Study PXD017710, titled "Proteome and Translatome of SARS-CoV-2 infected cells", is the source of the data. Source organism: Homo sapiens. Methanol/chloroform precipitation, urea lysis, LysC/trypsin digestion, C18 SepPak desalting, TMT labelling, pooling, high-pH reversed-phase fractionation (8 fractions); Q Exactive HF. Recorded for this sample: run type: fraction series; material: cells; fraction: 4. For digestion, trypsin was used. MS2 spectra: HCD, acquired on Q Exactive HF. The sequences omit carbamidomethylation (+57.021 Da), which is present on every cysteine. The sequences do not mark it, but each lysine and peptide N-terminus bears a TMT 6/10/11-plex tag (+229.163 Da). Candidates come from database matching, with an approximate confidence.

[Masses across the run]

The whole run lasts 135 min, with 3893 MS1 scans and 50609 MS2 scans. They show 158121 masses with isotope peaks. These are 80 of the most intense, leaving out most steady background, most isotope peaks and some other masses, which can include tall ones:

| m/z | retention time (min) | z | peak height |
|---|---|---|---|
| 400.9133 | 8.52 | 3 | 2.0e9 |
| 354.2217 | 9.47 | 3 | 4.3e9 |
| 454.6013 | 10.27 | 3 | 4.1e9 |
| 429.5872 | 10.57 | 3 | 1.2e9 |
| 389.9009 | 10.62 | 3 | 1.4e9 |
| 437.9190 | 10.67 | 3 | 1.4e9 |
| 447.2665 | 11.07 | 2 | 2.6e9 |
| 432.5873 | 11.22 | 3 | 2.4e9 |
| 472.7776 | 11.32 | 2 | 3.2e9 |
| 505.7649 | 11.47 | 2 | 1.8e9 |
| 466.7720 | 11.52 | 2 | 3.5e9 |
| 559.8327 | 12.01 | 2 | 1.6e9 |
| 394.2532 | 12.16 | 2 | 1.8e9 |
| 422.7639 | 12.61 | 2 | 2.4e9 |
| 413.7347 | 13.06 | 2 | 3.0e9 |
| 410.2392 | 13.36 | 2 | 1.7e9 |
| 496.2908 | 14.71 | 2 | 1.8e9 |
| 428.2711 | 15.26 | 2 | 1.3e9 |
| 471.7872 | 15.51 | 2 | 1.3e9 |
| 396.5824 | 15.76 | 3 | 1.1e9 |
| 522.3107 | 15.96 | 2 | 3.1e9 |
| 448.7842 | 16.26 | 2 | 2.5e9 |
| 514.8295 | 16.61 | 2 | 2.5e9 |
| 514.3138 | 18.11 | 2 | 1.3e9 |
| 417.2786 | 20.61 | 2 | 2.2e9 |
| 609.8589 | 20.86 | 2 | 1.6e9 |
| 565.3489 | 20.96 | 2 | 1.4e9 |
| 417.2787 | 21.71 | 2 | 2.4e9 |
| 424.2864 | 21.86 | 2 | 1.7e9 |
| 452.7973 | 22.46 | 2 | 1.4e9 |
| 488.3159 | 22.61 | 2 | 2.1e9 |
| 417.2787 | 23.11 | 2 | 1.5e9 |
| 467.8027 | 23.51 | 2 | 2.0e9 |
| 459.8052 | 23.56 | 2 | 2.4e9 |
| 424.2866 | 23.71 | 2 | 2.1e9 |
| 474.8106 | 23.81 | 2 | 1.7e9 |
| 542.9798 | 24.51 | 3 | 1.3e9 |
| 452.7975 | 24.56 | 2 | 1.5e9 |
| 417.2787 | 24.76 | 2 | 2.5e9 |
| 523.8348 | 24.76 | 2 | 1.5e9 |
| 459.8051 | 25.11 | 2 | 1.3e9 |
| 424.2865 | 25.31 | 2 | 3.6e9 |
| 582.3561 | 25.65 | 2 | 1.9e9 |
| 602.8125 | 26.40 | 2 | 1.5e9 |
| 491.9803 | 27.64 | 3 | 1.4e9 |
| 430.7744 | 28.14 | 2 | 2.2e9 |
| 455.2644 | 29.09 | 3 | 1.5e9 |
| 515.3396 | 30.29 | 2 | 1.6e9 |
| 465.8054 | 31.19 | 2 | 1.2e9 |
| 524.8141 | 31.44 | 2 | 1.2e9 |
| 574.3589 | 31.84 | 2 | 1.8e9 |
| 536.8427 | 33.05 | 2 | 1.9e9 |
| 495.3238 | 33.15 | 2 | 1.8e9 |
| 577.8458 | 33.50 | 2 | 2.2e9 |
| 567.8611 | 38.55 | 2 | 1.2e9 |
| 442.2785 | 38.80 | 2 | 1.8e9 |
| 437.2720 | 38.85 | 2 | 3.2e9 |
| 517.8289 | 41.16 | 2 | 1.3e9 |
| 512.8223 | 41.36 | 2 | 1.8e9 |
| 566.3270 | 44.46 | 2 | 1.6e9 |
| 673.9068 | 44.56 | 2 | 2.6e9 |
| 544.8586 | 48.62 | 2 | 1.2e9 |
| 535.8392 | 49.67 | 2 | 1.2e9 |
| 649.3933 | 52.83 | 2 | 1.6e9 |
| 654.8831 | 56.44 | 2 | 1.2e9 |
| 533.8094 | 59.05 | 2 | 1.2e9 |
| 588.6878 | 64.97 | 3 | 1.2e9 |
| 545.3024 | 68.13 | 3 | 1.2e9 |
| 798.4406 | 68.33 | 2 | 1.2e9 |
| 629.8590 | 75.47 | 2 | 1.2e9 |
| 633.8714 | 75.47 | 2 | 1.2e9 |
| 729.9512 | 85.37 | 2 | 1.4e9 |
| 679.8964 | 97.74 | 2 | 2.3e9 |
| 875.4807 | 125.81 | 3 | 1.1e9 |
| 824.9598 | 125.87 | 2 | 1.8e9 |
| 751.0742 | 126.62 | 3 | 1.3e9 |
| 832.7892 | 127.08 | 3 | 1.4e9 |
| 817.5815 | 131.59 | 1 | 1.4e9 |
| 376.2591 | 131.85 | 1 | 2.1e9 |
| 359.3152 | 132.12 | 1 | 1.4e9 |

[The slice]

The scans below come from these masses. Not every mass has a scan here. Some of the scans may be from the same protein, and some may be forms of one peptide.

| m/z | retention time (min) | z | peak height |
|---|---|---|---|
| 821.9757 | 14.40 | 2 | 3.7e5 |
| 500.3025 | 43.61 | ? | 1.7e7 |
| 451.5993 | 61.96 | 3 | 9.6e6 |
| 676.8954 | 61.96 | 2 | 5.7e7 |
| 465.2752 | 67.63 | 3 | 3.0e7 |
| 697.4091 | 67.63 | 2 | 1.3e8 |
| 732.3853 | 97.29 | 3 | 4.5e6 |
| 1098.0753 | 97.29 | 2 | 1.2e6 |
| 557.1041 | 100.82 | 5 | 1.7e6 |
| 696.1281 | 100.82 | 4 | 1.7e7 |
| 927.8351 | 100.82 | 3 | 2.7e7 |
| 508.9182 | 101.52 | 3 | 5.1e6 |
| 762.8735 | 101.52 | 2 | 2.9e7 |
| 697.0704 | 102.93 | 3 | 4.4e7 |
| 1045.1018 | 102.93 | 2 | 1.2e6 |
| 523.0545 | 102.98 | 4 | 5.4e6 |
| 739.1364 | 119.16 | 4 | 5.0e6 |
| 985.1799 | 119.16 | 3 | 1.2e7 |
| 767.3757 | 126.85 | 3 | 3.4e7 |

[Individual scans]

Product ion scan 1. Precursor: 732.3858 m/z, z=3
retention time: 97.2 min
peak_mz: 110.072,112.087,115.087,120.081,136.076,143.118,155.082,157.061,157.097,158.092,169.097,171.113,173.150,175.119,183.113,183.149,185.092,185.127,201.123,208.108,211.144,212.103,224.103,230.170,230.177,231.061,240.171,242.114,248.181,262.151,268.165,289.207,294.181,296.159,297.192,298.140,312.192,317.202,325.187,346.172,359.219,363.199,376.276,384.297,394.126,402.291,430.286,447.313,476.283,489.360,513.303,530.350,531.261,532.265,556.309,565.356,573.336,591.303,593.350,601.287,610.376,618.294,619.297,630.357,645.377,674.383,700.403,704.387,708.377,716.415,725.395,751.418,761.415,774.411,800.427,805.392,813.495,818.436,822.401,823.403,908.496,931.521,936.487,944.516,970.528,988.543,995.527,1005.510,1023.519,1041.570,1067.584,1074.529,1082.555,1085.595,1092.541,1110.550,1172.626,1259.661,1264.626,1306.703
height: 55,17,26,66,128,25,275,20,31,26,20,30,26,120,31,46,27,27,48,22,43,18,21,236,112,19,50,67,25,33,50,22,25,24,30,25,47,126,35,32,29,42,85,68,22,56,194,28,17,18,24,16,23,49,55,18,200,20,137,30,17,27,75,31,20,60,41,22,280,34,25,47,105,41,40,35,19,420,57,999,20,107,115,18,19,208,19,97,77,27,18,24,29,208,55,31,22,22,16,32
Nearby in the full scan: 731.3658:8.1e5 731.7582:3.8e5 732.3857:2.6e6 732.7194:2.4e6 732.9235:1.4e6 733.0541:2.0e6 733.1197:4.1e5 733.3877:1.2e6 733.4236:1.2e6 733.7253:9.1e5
Putative peptide: SIYDDISSPGLGSTPLTSR - firm, 99%
Protein: Nucleoporin NUP35 (NUP35, Q8NFH5)
Interpreted peaks:
* 112.087 = imm. R-NH3
* 136.076 = imm. Y
* 143.118 = internal GL-CO
* 155.082 = internal PG
* 157.097 = internal SP-CO
* 158.092 = y1-NH3
* 171.113 = internal GL
* 175.119 = y1
* 183.113 = internal IS-H2O
* 183.149 = internal PL-CO
* 185.092 = internal SP
* 201.123 = internal IS
* 211.144 = internal PL
* 224.103 = internal SPG-H2O
* 230.170 = tag ion
* 231.061 = internal DD
* 242.114 = internal SPG
* 262.151 = y2
* 268.165 = internal PGL
* 289.207 = a1
* 294.181 = internal TPL-H2O
* 312.192 = internal TPL
* 317.202 = b1
* 325.187 = internal PGLG
* 346.172 = y3-NH3
* 363.199 = y3
* 394.126 = internal YDD
* 402.291 = a2
* 430.286 = b2
* 476.283 = y4
* 556.309 = y5-NH3
* 565.356 = a3
* 573.336 = y5
* 593.350 = b3
* 674.383 = y6
* 708.377 = b4
* 761.415 = y7
* 800.427 = y8-H2O
* 805.392 = b5-H2O
* 818.436 = y8
* 823.403 = b5
* 908.496 = a6
* 931.521 = y9
* 936.487 = b6
* 970.528 = y10-H2O
* 988.543 = y10
* 995.527 = a7
* 1005.510 = b7-H2O
* 1023.519 = b7
* 1067.584 = y11-H2O
* 1082.555 = a8
* 1085.595 = y11
* 1092.541 = b8-H2O
* 1110.550 = b8
* 1172.626 = y12
* 1259.661 = y13
* 1264.626 = b10

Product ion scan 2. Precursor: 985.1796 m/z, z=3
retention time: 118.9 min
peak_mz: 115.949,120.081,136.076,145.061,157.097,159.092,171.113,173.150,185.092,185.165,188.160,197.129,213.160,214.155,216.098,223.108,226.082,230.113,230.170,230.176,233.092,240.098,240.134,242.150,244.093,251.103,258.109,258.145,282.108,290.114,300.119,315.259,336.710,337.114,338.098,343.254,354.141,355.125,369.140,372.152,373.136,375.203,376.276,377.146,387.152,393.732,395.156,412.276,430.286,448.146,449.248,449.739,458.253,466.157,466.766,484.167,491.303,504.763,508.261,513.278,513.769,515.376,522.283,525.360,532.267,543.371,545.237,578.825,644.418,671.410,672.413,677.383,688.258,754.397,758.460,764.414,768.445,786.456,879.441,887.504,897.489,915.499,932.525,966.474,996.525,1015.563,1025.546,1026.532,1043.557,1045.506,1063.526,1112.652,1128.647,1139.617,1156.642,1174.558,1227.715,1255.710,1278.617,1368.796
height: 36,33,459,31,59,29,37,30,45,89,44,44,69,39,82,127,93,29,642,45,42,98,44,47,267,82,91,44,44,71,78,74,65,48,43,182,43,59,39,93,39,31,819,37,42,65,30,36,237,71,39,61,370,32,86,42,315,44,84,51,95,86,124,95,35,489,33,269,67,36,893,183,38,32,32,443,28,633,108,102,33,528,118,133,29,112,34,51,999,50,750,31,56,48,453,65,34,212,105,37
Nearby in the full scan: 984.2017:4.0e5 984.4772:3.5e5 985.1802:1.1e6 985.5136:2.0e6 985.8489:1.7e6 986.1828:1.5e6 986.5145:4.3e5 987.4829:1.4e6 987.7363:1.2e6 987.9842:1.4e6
Putative peptide: ISIENEQLVIGSYSQPSDSWDK - firm, 99%
Protein: Twinfilin-1 (TWF1, Q12792)
Interpreted peaks:
* 136.076 = imm. Y
* 145.061 = internal GS
* 157.097 = internal PS-CO
* 159.092 = imm. W
* 171.113 = internal IG
* 185.092 = internal PS
* 185.165 = internal LV-CO
* 213.160 = internal LV
* 214.155 = internal QL-CO
* 216.098 = internal SQ
* 223.108 = internal SY-CO
* 226.082 = internal EN-H2O
* 230.113 = internal EQ-CO
* 230.170 = tag ion
* 233.092 = internal SY-H2O
* 240.098 = internal EQ-H2O
* 240.134 = internal IGS-H2O
* 242.150 = internal QL
* 244.093 = internal EN
* 251.103 = internal SY
* 258.109 = internal EQ
* 258.145 = internal IGS
* 282.108 = internal PSD-H2O
* 300.119 = internal PSD
* 315.259 = a1
* 343.254 = b1
* 354.141 = internal NEQ-H2O
* 355.125 = internal ENE-H2O
* 372.152 = internal NEQ
* 373.136 = internal ENE
* 376.276 = y1
* 387.152 = internal PSDS
* 395.156 = internal GSYS
* 412.276 = b2-H2O
* 430.286 = b2
* 491.303 = y2
* 515.376 = a3
* 525.360 = b3-H2O
* 532.267 = y7^2
* 543.371 = b3
* 644.418 = a4
* 672.413 = b4
* 677.383 = y3
* 688.258 = internal PSDSWD
* 758.460 = a5
* 764.414 = y4
* 768.445 = b5-H2O
* 786.456 = b5
* 879.441 = y5
* 887.504 = a6
* 897.489 = b6-H2O
* 915.499 = b6
* 966.474 = y6
* 1015.563 = a7
* 1025.546 = b7-H2O
* 1026.532 = b7-NH3
* 1043.557 = b7
* 1045.506 = y7-H2O
* 1063.526 = y7
* 1128.647 = a8
* 1139.617 = b8-NH3
* 1156.642 = b8
* 1174.558 = y8-NH3
* 1227.715 = a9
* 1255.710 = b9
* 1278.617 = y9
* 1368.796 = b10

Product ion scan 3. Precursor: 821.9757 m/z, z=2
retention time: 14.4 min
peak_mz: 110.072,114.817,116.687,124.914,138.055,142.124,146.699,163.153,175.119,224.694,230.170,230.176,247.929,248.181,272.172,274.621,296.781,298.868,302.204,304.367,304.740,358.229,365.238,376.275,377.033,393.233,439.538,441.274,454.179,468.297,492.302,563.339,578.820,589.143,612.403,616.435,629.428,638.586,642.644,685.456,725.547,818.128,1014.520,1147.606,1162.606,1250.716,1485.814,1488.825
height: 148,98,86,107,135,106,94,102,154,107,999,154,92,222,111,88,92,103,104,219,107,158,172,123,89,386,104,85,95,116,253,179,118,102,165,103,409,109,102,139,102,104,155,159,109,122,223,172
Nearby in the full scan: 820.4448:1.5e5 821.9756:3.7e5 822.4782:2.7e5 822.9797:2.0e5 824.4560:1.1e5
Putative peptide: YVAQAHDKPR - firm, 99%
Protein: Heat shock protein 75 kDa, mitochondrial (TRAP1, Q12931)
Interpreted peaks:
* 110.072 = imm. H
* 175.119 = y1
* 230.170 = tag ion
* 272.172 = y2
* 365.238 = a1
* 393.233 = b1
* 492.302 = b2
* 563.339 = b3
* 612.403 = y3-NH3
* 629.428 = y3
* 1014.520 = b7
* 1250.716 = y9

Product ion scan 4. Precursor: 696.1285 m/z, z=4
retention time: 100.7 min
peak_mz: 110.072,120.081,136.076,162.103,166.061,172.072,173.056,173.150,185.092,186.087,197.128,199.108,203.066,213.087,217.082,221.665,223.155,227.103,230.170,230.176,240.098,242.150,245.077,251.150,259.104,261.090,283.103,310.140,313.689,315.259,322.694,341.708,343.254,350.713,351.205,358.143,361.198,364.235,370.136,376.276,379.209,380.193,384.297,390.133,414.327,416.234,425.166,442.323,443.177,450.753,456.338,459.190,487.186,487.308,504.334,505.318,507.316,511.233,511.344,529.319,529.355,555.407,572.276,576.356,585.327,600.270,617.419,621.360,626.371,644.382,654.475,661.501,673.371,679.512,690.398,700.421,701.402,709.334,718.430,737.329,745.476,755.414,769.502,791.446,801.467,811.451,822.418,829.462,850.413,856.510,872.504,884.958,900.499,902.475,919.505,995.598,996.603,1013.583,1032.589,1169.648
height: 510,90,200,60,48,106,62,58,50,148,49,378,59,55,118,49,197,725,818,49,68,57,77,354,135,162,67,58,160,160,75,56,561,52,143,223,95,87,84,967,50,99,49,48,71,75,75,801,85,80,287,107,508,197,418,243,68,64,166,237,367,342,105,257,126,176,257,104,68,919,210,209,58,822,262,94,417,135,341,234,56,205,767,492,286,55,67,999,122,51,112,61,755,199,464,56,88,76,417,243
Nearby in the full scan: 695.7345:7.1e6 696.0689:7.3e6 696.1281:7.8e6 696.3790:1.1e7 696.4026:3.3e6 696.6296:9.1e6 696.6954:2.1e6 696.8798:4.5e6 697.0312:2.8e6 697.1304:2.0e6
Putative peptide: LVSDGQALPEMEIHLQTNAEK - firm, 99%
Protein: Heat shock protein 75 kDa, mitochondrial (TRAP1, Q12931)
Interpreted peaks:
* 110.072 = imm. H
* 173.056 = internal DG
* 186.087 = internal GQ
* 199.108 = internal PE-CO
* 203.066 = internal SD
* 223.155 = internal IH-CO
* 227.103 = internal PE
* 230.170 = tag ion
* 242.150 = internal LQ
* 251.150 = internal IH
* 261.090 = internal EM
* 315.259 = a1
* 343.254 = b1
* 358.143 = internal PEM
* 364.235 = internal IHL
* 376.276 = y1
* 379.209 = internal HLQ
* 380.193 = internal EIH
* 390.133 = internal EME
* 414.327 = a2
* 442.323 = b2
* 487.186 = internal PEME
* 487.308 = y2-H2O
* 505.318 = y2
* 511.233 = internal MEIH
* 511.344 = b3-H2O
* 529.355 = b3
* 576.356 = y3
* 585.327 = y8^2
* 600.270 = internal PEMEI
* 626.371 = b4-H2O
* 644.382 = b4
* 673.371 = y4-NH3
* 690.398 = y4
* 701.402 = b5
* 737.329 = internal PEMEIH
* 791.446 = y5
* 801.467 = a6
* 811.451 = b6-H2O
* 829.462 = b6
* 872.504 = a7
* 884.958 = y13^2
* 900.499 = b7
* 902.475 = y6-NH3
* 919.505 = y6
* 1013.583 = b8
* 1032.589 = y7
* 1169.648 = y8
Likely also present: LLVVDPETDEQLQK/3 at m/z 695.73, with b2 456.338, y2 504.334, b3 555.407, y3 617.419, b4 654.475, y4 745.476, b5 769.502, b7 995.598

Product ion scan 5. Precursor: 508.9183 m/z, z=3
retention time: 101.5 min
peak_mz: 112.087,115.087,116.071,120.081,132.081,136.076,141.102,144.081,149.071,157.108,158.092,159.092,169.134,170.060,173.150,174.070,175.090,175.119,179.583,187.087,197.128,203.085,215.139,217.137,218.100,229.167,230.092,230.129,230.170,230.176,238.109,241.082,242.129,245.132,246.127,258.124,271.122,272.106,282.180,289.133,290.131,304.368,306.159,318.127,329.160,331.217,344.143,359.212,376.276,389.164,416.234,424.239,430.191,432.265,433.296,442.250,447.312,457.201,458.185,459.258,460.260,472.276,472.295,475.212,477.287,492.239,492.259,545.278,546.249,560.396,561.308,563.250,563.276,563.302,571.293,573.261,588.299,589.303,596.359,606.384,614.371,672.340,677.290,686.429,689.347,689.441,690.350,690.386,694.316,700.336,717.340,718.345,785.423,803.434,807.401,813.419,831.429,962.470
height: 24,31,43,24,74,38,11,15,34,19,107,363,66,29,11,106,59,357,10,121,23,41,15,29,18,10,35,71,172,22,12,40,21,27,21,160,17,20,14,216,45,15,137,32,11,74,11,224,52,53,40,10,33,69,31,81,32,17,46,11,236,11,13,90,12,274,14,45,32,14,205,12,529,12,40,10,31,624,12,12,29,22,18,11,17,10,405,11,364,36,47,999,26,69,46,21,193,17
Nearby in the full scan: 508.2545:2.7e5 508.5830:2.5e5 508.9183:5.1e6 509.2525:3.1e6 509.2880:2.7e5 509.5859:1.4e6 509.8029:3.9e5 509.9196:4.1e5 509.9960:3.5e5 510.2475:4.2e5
Putative peptide: ETEELMAWMR - firm, 99%
Protein: Heat shock protein 75 kDa, mitochondrial (TRAP1, Q12931)
Interpreted peaks:
* 112.087 = imm. R-NH3
* 157.108 = y1-H2O
* 158.092 = y1-NH3
* 159.092 = imm. W
* 175.090 = internal MA-CO
* 175.119 = y1
* 203.085 = internal MA
* 217.137 = internal LM-CO
* 230.129 = internal AW-CO
* 230.170 = tag ion
* 238.109 = y3-NH3^2
* 245.132 = internal LM
* 258.124 = internal AW
* 289.133 = y2-NH3
* 290.131 = internal WM-CO
* 306.159 = y2
* 318.127 = internal WM
* 331.217 = a1
* 359.212 = b1
* 389.164 = internal MAW
* 432.265 = a2
* 442.250 = b2-H2O
* 460.260 = b2
* 475.212 = y3-NH3
* 492.239 = y3
* 546.249 = y4-NH3
* 561.308 = a3
* 563.276 = y4
* 571.293 = b3-H2O
* 589.303 = b3
* 677.290 = y5-NH3
* 690.350 = a4
* 694.316 = y5
* 700.336 = b4-H2O
* 718.345 = b4
* 803.434 = a5
* 807.401 = y6
* 813.419 = b5-H2O
* 831.429 = b5
* 962.470 = b6

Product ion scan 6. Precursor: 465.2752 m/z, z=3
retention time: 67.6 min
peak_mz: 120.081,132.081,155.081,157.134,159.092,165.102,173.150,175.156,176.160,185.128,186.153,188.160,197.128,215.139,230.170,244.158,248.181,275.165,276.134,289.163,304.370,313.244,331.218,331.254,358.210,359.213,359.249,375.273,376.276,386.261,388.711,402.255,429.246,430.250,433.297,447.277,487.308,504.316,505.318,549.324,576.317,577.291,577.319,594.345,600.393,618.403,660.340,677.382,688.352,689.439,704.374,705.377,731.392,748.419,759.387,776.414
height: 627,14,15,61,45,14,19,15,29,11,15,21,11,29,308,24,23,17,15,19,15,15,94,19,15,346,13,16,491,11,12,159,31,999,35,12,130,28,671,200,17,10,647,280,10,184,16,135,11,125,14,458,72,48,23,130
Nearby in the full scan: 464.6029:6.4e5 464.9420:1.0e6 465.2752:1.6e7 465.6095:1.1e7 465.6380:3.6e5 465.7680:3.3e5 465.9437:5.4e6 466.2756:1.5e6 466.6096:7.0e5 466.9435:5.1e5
Putative peptide: EAFQALEK - firm, 99%
Protein: Twinfilin-1 (TWF1, Q12792)
Interpreted peaks:
* 120.081 = imm. F
* 157.134 = internal AL-CO
* 185.128 = internal AL
* 230.170 = tag ion
* 244.158 = y2-H2O^2
* 276.134 = internal FQ
* 331.218 = a1
* 359.213 = b1
* 359.249 = y1-NH3
* 376.276 = y1
* 402.255 = a2
* 430.250 = b2
* 487.308 = y2-H2O
* 505.318 = y2
* 549.324 = a3
* 577.319 = b3
* 600.393 = y3-H2O
* 618.403 = y3
* 677.382 = a4
* 688.352 = b4-NH3
* 689.439 = y4
* 705.377 = b4
* 748.419 = a5
* 759.387 = b5-NH3
* 776.414 = b5

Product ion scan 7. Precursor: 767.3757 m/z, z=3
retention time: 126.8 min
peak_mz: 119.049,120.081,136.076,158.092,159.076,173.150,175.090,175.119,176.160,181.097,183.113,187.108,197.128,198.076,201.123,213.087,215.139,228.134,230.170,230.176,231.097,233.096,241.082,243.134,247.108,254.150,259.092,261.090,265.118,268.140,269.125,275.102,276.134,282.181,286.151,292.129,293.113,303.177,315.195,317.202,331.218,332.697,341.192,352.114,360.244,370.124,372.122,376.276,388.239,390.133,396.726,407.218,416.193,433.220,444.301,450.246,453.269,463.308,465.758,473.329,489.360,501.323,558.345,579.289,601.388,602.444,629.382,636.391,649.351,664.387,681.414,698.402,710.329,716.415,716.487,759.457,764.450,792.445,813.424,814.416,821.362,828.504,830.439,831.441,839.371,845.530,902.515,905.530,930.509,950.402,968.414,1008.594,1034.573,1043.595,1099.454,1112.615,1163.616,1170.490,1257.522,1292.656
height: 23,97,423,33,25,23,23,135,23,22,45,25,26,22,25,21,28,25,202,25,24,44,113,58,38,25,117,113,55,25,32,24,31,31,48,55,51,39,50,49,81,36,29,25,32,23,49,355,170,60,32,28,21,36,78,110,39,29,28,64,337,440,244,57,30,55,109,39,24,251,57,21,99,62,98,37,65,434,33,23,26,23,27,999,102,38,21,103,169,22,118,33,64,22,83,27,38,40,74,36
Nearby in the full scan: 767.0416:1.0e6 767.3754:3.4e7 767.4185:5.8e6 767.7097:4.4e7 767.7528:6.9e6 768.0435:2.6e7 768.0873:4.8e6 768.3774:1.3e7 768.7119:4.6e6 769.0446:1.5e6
Putative peptide: TLNASDVLSAMEEMEFQR - firm, 99%
Protein: DNA polymerase epsilon subunit 3 (POLE3, Q9NRF9)
Interpreted peaks:
* 120.081 = imm. F
* 158.092 = y1-NH3
* 175.119 = y1
* 230.170 = tag ion
* 286.151 = y2-NH3
* 303.177 = y2
* 331.218 = b1
* 372.122 = internal MEE-H2O
* 390.133 = internal MEE
* 433.220 = y3-NH3
* 444.301 = b2
* 450.246 = y3
* 558.345 = b3
* 579.289 = y4
* 601.388 = a4
* 629.382 = b4
* 698.402 = b5-H2O
* 710.329 = y5
* 716.415 = b5
* 813.424 = b6-H2O
* 814.416 = b6-NH3
* 821.362 = y6-H2O
* 831.441 = b6
* 839.371 = y6
* 902.515 = a7
* 930.509 = b7
* 950.402 = y7-H2O
* 968.414 = y7
* 1043.595 = b8
* 1099.454 = y8
* 1112.615 = b9-H2O
* 1170.490 = y9
* 1257.522 = y10

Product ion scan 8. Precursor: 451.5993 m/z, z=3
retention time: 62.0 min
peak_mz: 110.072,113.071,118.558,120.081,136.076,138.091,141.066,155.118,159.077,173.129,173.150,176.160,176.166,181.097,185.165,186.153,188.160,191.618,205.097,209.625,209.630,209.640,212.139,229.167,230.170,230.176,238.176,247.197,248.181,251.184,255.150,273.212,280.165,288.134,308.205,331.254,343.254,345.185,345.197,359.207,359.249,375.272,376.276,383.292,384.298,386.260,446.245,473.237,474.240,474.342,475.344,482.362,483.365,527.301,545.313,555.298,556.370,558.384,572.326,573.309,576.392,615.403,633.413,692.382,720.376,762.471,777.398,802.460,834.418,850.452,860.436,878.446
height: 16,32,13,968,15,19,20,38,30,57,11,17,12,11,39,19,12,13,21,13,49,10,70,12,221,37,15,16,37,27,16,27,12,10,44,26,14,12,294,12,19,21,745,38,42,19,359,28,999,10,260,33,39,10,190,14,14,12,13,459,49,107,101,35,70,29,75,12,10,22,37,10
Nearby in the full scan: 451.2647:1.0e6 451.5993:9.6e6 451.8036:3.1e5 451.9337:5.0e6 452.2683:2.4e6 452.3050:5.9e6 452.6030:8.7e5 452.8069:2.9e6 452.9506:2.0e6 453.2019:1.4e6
Putative peptide: DEVFGTVK - firm, 99%
Protein: Twinfilin-1 (TWF1, Q12792)
Interpreted peaks:
* 120.081 = imm. F
* 141.066 = internal GT-H2O
* 159.077 = internal GT
* 205.097 = internal FG
* 230.170 = tag ion
* 238.176 = y2^2
* 308.205 = y4-H2O^2
* 345.197 = b1
* 359.249 = y1-NH3
* 376.276 = y1
* 446.245 = a2
* 474.240 = b2
* 475.344 = y2
* 545.313 = a3
* 555.298 = b3-H2O
* 558.384 = y3-H2O
* 573.309 = b3
* 576.392 = y3
* 615.403 = y4-H2O
* 633.413 = y4
* 692.382 = a4
* 720.376 = b4
* 762.471 = y5-H2O
* 777.398 = b5
* 850.452 = a6
* 860.436 = b6-H2O
* 878.446 = b6

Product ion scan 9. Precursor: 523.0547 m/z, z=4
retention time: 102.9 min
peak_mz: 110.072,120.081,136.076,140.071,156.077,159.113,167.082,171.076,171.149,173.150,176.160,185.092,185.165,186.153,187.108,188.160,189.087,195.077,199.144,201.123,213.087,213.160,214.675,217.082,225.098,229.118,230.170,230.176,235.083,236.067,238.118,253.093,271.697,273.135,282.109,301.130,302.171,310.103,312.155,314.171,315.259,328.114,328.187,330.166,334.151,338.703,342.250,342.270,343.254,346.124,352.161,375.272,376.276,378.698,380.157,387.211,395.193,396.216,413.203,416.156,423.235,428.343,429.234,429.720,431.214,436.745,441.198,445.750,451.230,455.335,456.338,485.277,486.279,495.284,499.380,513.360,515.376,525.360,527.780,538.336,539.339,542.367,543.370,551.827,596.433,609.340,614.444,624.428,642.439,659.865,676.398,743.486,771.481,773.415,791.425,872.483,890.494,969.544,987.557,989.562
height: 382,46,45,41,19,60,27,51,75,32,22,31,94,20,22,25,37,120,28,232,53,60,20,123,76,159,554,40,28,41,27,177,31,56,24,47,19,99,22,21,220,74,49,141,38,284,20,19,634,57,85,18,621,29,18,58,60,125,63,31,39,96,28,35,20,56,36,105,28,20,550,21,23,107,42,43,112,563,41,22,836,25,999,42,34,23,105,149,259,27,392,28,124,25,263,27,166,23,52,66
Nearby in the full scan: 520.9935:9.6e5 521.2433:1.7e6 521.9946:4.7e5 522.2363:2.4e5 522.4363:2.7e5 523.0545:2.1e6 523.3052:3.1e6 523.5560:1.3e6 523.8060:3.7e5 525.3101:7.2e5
Putative peptide: LISVETDIVVDHYK - firm, 99%
Protein: Heat shock protein 75 kDa, mitochondrial (TRAP1, Q12931)
Interpreted peaks:
* 110.072 = imm. H
* 136.076 = imm. Y
* 159.113 = internal SV-CO
* 171.149 = internal VV-CO
* 185.165 = internal IV-CO
* 187.108 = internal SV
* 189.087 = internal TD-CO
* 199.144 = internal VV
* 201.123 = internal IS
* 213.160 = internal IV
* 217.082 = internal TD
* 225.098 = internal DH-CO
* 229.118 = internal VE
* 230.170 = tag ion
* 253.093 = internal DH
* 273.135 = internal HY-CO
* 301.130 = internal HY
* 312.155 = internal VET-H2O
* 314.171 = internal VVD
* 315.259 = a1
* 328.114 = internal ETD-H2O
* 328.187 = internal DIV
* 330.166 = internal VET
* 338.703 = y3^2
* 343.254 = b1
* 346.124 = internal ETD
* 352.161 = internal VDH
* 376.276 = y1
* 387.211 = y4-H2O^2
* 396.216 = y4^2
* 416.156 = internal DHY
* 428.343 = a2
* 429.234 = internal ISVE
* 436.745 = y5-H2O^2
* 445.750 = y5^2
* 451.230 = internal VVDH
* 456.338 = b2
* 486.279 = y6-H2O^2
* 495.284 = y6^2
* 515.376 = a3
* 525.360 = b3-H2O
* 539.339 = y2
* 543.370 = b3
* 551.827 = y7^2
* 609.340 = y8^2
* 614.444 = a4
* 624.428 = b4-H2O
* 642.439 = b4
* 659.865 = y9^2
* 676.398 = y3
* 743.486 = a5
* 771.481 = b5
* 773.415 = y4-H2O
* 791.425 = y4
* 872.483 = y5-H2O
* 890.494 = y5
* 969.544 = b7-H2O
* 987.557 = b7
* 989.562 = y6

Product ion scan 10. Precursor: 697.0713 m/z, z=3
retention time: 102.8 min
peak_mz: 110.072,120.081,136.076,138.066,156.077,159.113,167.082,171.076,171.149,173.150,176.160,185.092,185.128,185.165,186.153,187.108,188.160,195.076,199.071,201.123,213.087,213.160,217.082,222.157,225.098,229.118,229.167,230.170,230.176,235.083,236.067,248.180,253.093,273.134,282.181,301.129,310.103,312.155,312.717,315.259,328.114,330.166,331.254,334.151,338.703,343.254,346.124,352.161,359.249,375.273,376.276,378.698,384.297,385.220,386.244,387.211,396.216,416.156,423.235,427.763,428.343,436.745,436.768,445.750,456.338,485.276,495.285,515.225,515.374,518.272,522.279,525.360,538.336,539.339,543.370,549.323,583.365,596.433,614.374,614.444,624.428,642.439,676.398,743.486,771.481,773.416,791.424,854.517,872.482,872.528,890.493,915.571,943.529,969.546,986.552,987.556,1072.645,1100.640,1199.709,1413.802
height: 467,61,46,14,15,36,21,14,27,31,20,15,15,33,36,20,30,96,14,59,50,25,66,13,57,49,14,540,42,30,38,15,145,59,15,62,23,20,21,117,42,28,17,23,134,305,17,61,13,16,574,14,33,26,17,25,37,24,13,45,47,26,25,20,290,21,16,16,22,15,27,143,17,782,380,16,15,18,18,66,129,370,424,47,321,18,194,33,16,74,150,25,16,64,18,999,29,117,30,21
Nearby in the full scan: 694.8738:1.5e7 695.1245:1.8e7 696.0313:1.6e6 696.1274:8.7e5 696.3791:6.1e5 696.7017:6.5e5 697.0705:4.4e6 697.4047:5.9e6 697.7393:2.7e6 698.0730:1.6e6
The same neutral mass as scan 9, in a different charge state and at about the same time. Shared peaks include that scan's y2, y3, y3^2, y4, y4^2, y5, y5^2 and y6^2.
Putative peptide: LISVETDIVVDHYK - firm, 99%
Protein: Heat shock protein 75 kDa, mitochondrial (TRAP1, Q12931)
Interpreted peaks:
* 110.072 = imm. H
* 136.076 = imm. Y
* 159.113 = internal SV-CO
* 185.165 = internal IV-CO
* 187.108 = internal SV
* 199.071 = internal TD-H2O
* 201.123 = internal IS
* 213.160 = internal IV
* 217.082 = internal TD
* 225.098 = internal DH-CO
* 229.118 = internal VE
* 230.170 = tag ion
* 253.093 = internal DH
* 273.134 = internal HY-CO
* 301.129 = internal HY
* 312.155 = internal VET-H2O
* 315.259 = a1
* 328.114 = internal ETD-H2O
* 330.166 = internal VET
* 338.703 = y3^2
* 343.254 = b1
* 346.124 = internal ETD
* 352.161 = internal VDH
* 359.249 = y1-NH3
* 376.276 = y1
* 387.211 = y4-H2O^2
* 396.216 = y4^2
* 416.156 = internal DHY
* 428.343 = a2
* 436.745 = y5-H2O^2
* 445.750 = y5^2
* 456.338 = b2
* 495.285 = y6^2
* 515.225 = internal VDHY
* 515.374 = a3
* 525.360 = b3-H2O
* 539.339 = y2
* 543.370 = b3
* 614.444 = a4
* 624.428 = b4-H2O
* 642.439 = b4
* 676.398 = y3
* 743.486 = a5
* 771.481 = b5
* 773.416 = y4-H2O
* 791.424 = y4
* 854.517 = b6-H2O
* 872.482 = y5-H2O
* 872.528 = b6
* 890.493 = y5
* 969.546 = b7-H2O
* 987.556 = b7
* 1072.645 = a8
* 1100.640 = b8
* 1199.709 = b9
* 1413.802 = b11

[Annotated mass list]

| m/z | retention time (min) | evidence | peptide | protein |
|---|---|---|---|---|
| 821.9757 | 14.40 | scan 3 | YVAQAHDKPR | TRAP1 |
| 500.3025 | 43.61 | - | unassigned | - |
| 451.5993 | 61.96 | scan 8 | DEVFGTVK | TWF1 |
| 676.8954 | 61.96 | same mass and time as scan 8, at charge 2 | DEVFGTVK | TWF1 |
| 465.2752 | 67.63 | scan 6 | EAFQALEK | TWF1 |
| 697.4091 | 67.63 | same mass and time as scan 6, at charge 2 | EAFQALEK | TWF1 |
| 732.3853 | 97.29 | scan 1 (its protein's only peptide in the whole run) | SIYDDISSPGLGSTPLTSR | NUP35 (rests on one peptide) |
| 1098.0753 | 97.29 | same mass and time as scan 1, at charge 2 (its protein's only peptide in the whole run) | SIYDDISSPGLGSTPLTSR | NUP35 (rests on one peptide) |
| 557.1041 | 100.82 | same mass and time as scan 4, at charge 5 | LVSDGQALPEMEIHLQTNAEK | TRAP1 |
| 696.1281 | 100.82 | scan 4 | LVSDGQALPEMEIHLQTNAEK | TRAP1 |
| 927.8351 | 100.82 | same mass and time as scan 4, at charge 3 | LVSDGQALPEMEIHLQTNAEK | TRAP1 |
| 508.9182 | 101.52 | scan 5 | ETEELMAWMR | TRAP1 |
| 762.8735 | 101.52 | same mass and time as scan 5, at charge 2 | ETEELMAWMR | TRAP1 |
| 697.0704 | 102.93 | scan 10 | LISVETDIVVDHYK | TRAP1 |
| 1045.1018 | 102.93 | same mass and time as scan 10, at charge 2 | LISVETDIVVDHYK | TRAP1 |
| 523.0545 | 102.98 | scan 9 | LISVETDIVVDHYK | TRAP1 |
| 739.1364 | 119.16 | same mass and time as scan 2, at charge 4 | ISIENEQLVIGSYSQPSDSWDK | TWF1 |
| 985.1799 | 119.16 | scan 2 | ISIENEQLVIGSYSQPSDSWDK | TWF1 |
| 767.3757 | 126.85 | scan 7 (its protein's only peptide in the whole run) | TLNASDVLSAMEEMEFQR | POLE3 (rests on one peptide) |

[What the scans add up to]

- Scans 2, 6 and 8: 3 peptides of Twinfilin-1 (TWF1, Q12792). These scans cover residues 30-51, 119-126 and 185-192 of its 350 residues.
- Scans 3, 4, 5, 9 and 10: 4 peptides of Heat shock protein 75 kDa, mitochondrial (TRAP1, Q12931). These scans cover residues 131-151, 317-326, 547-560 and 578-587 of its 704 residues.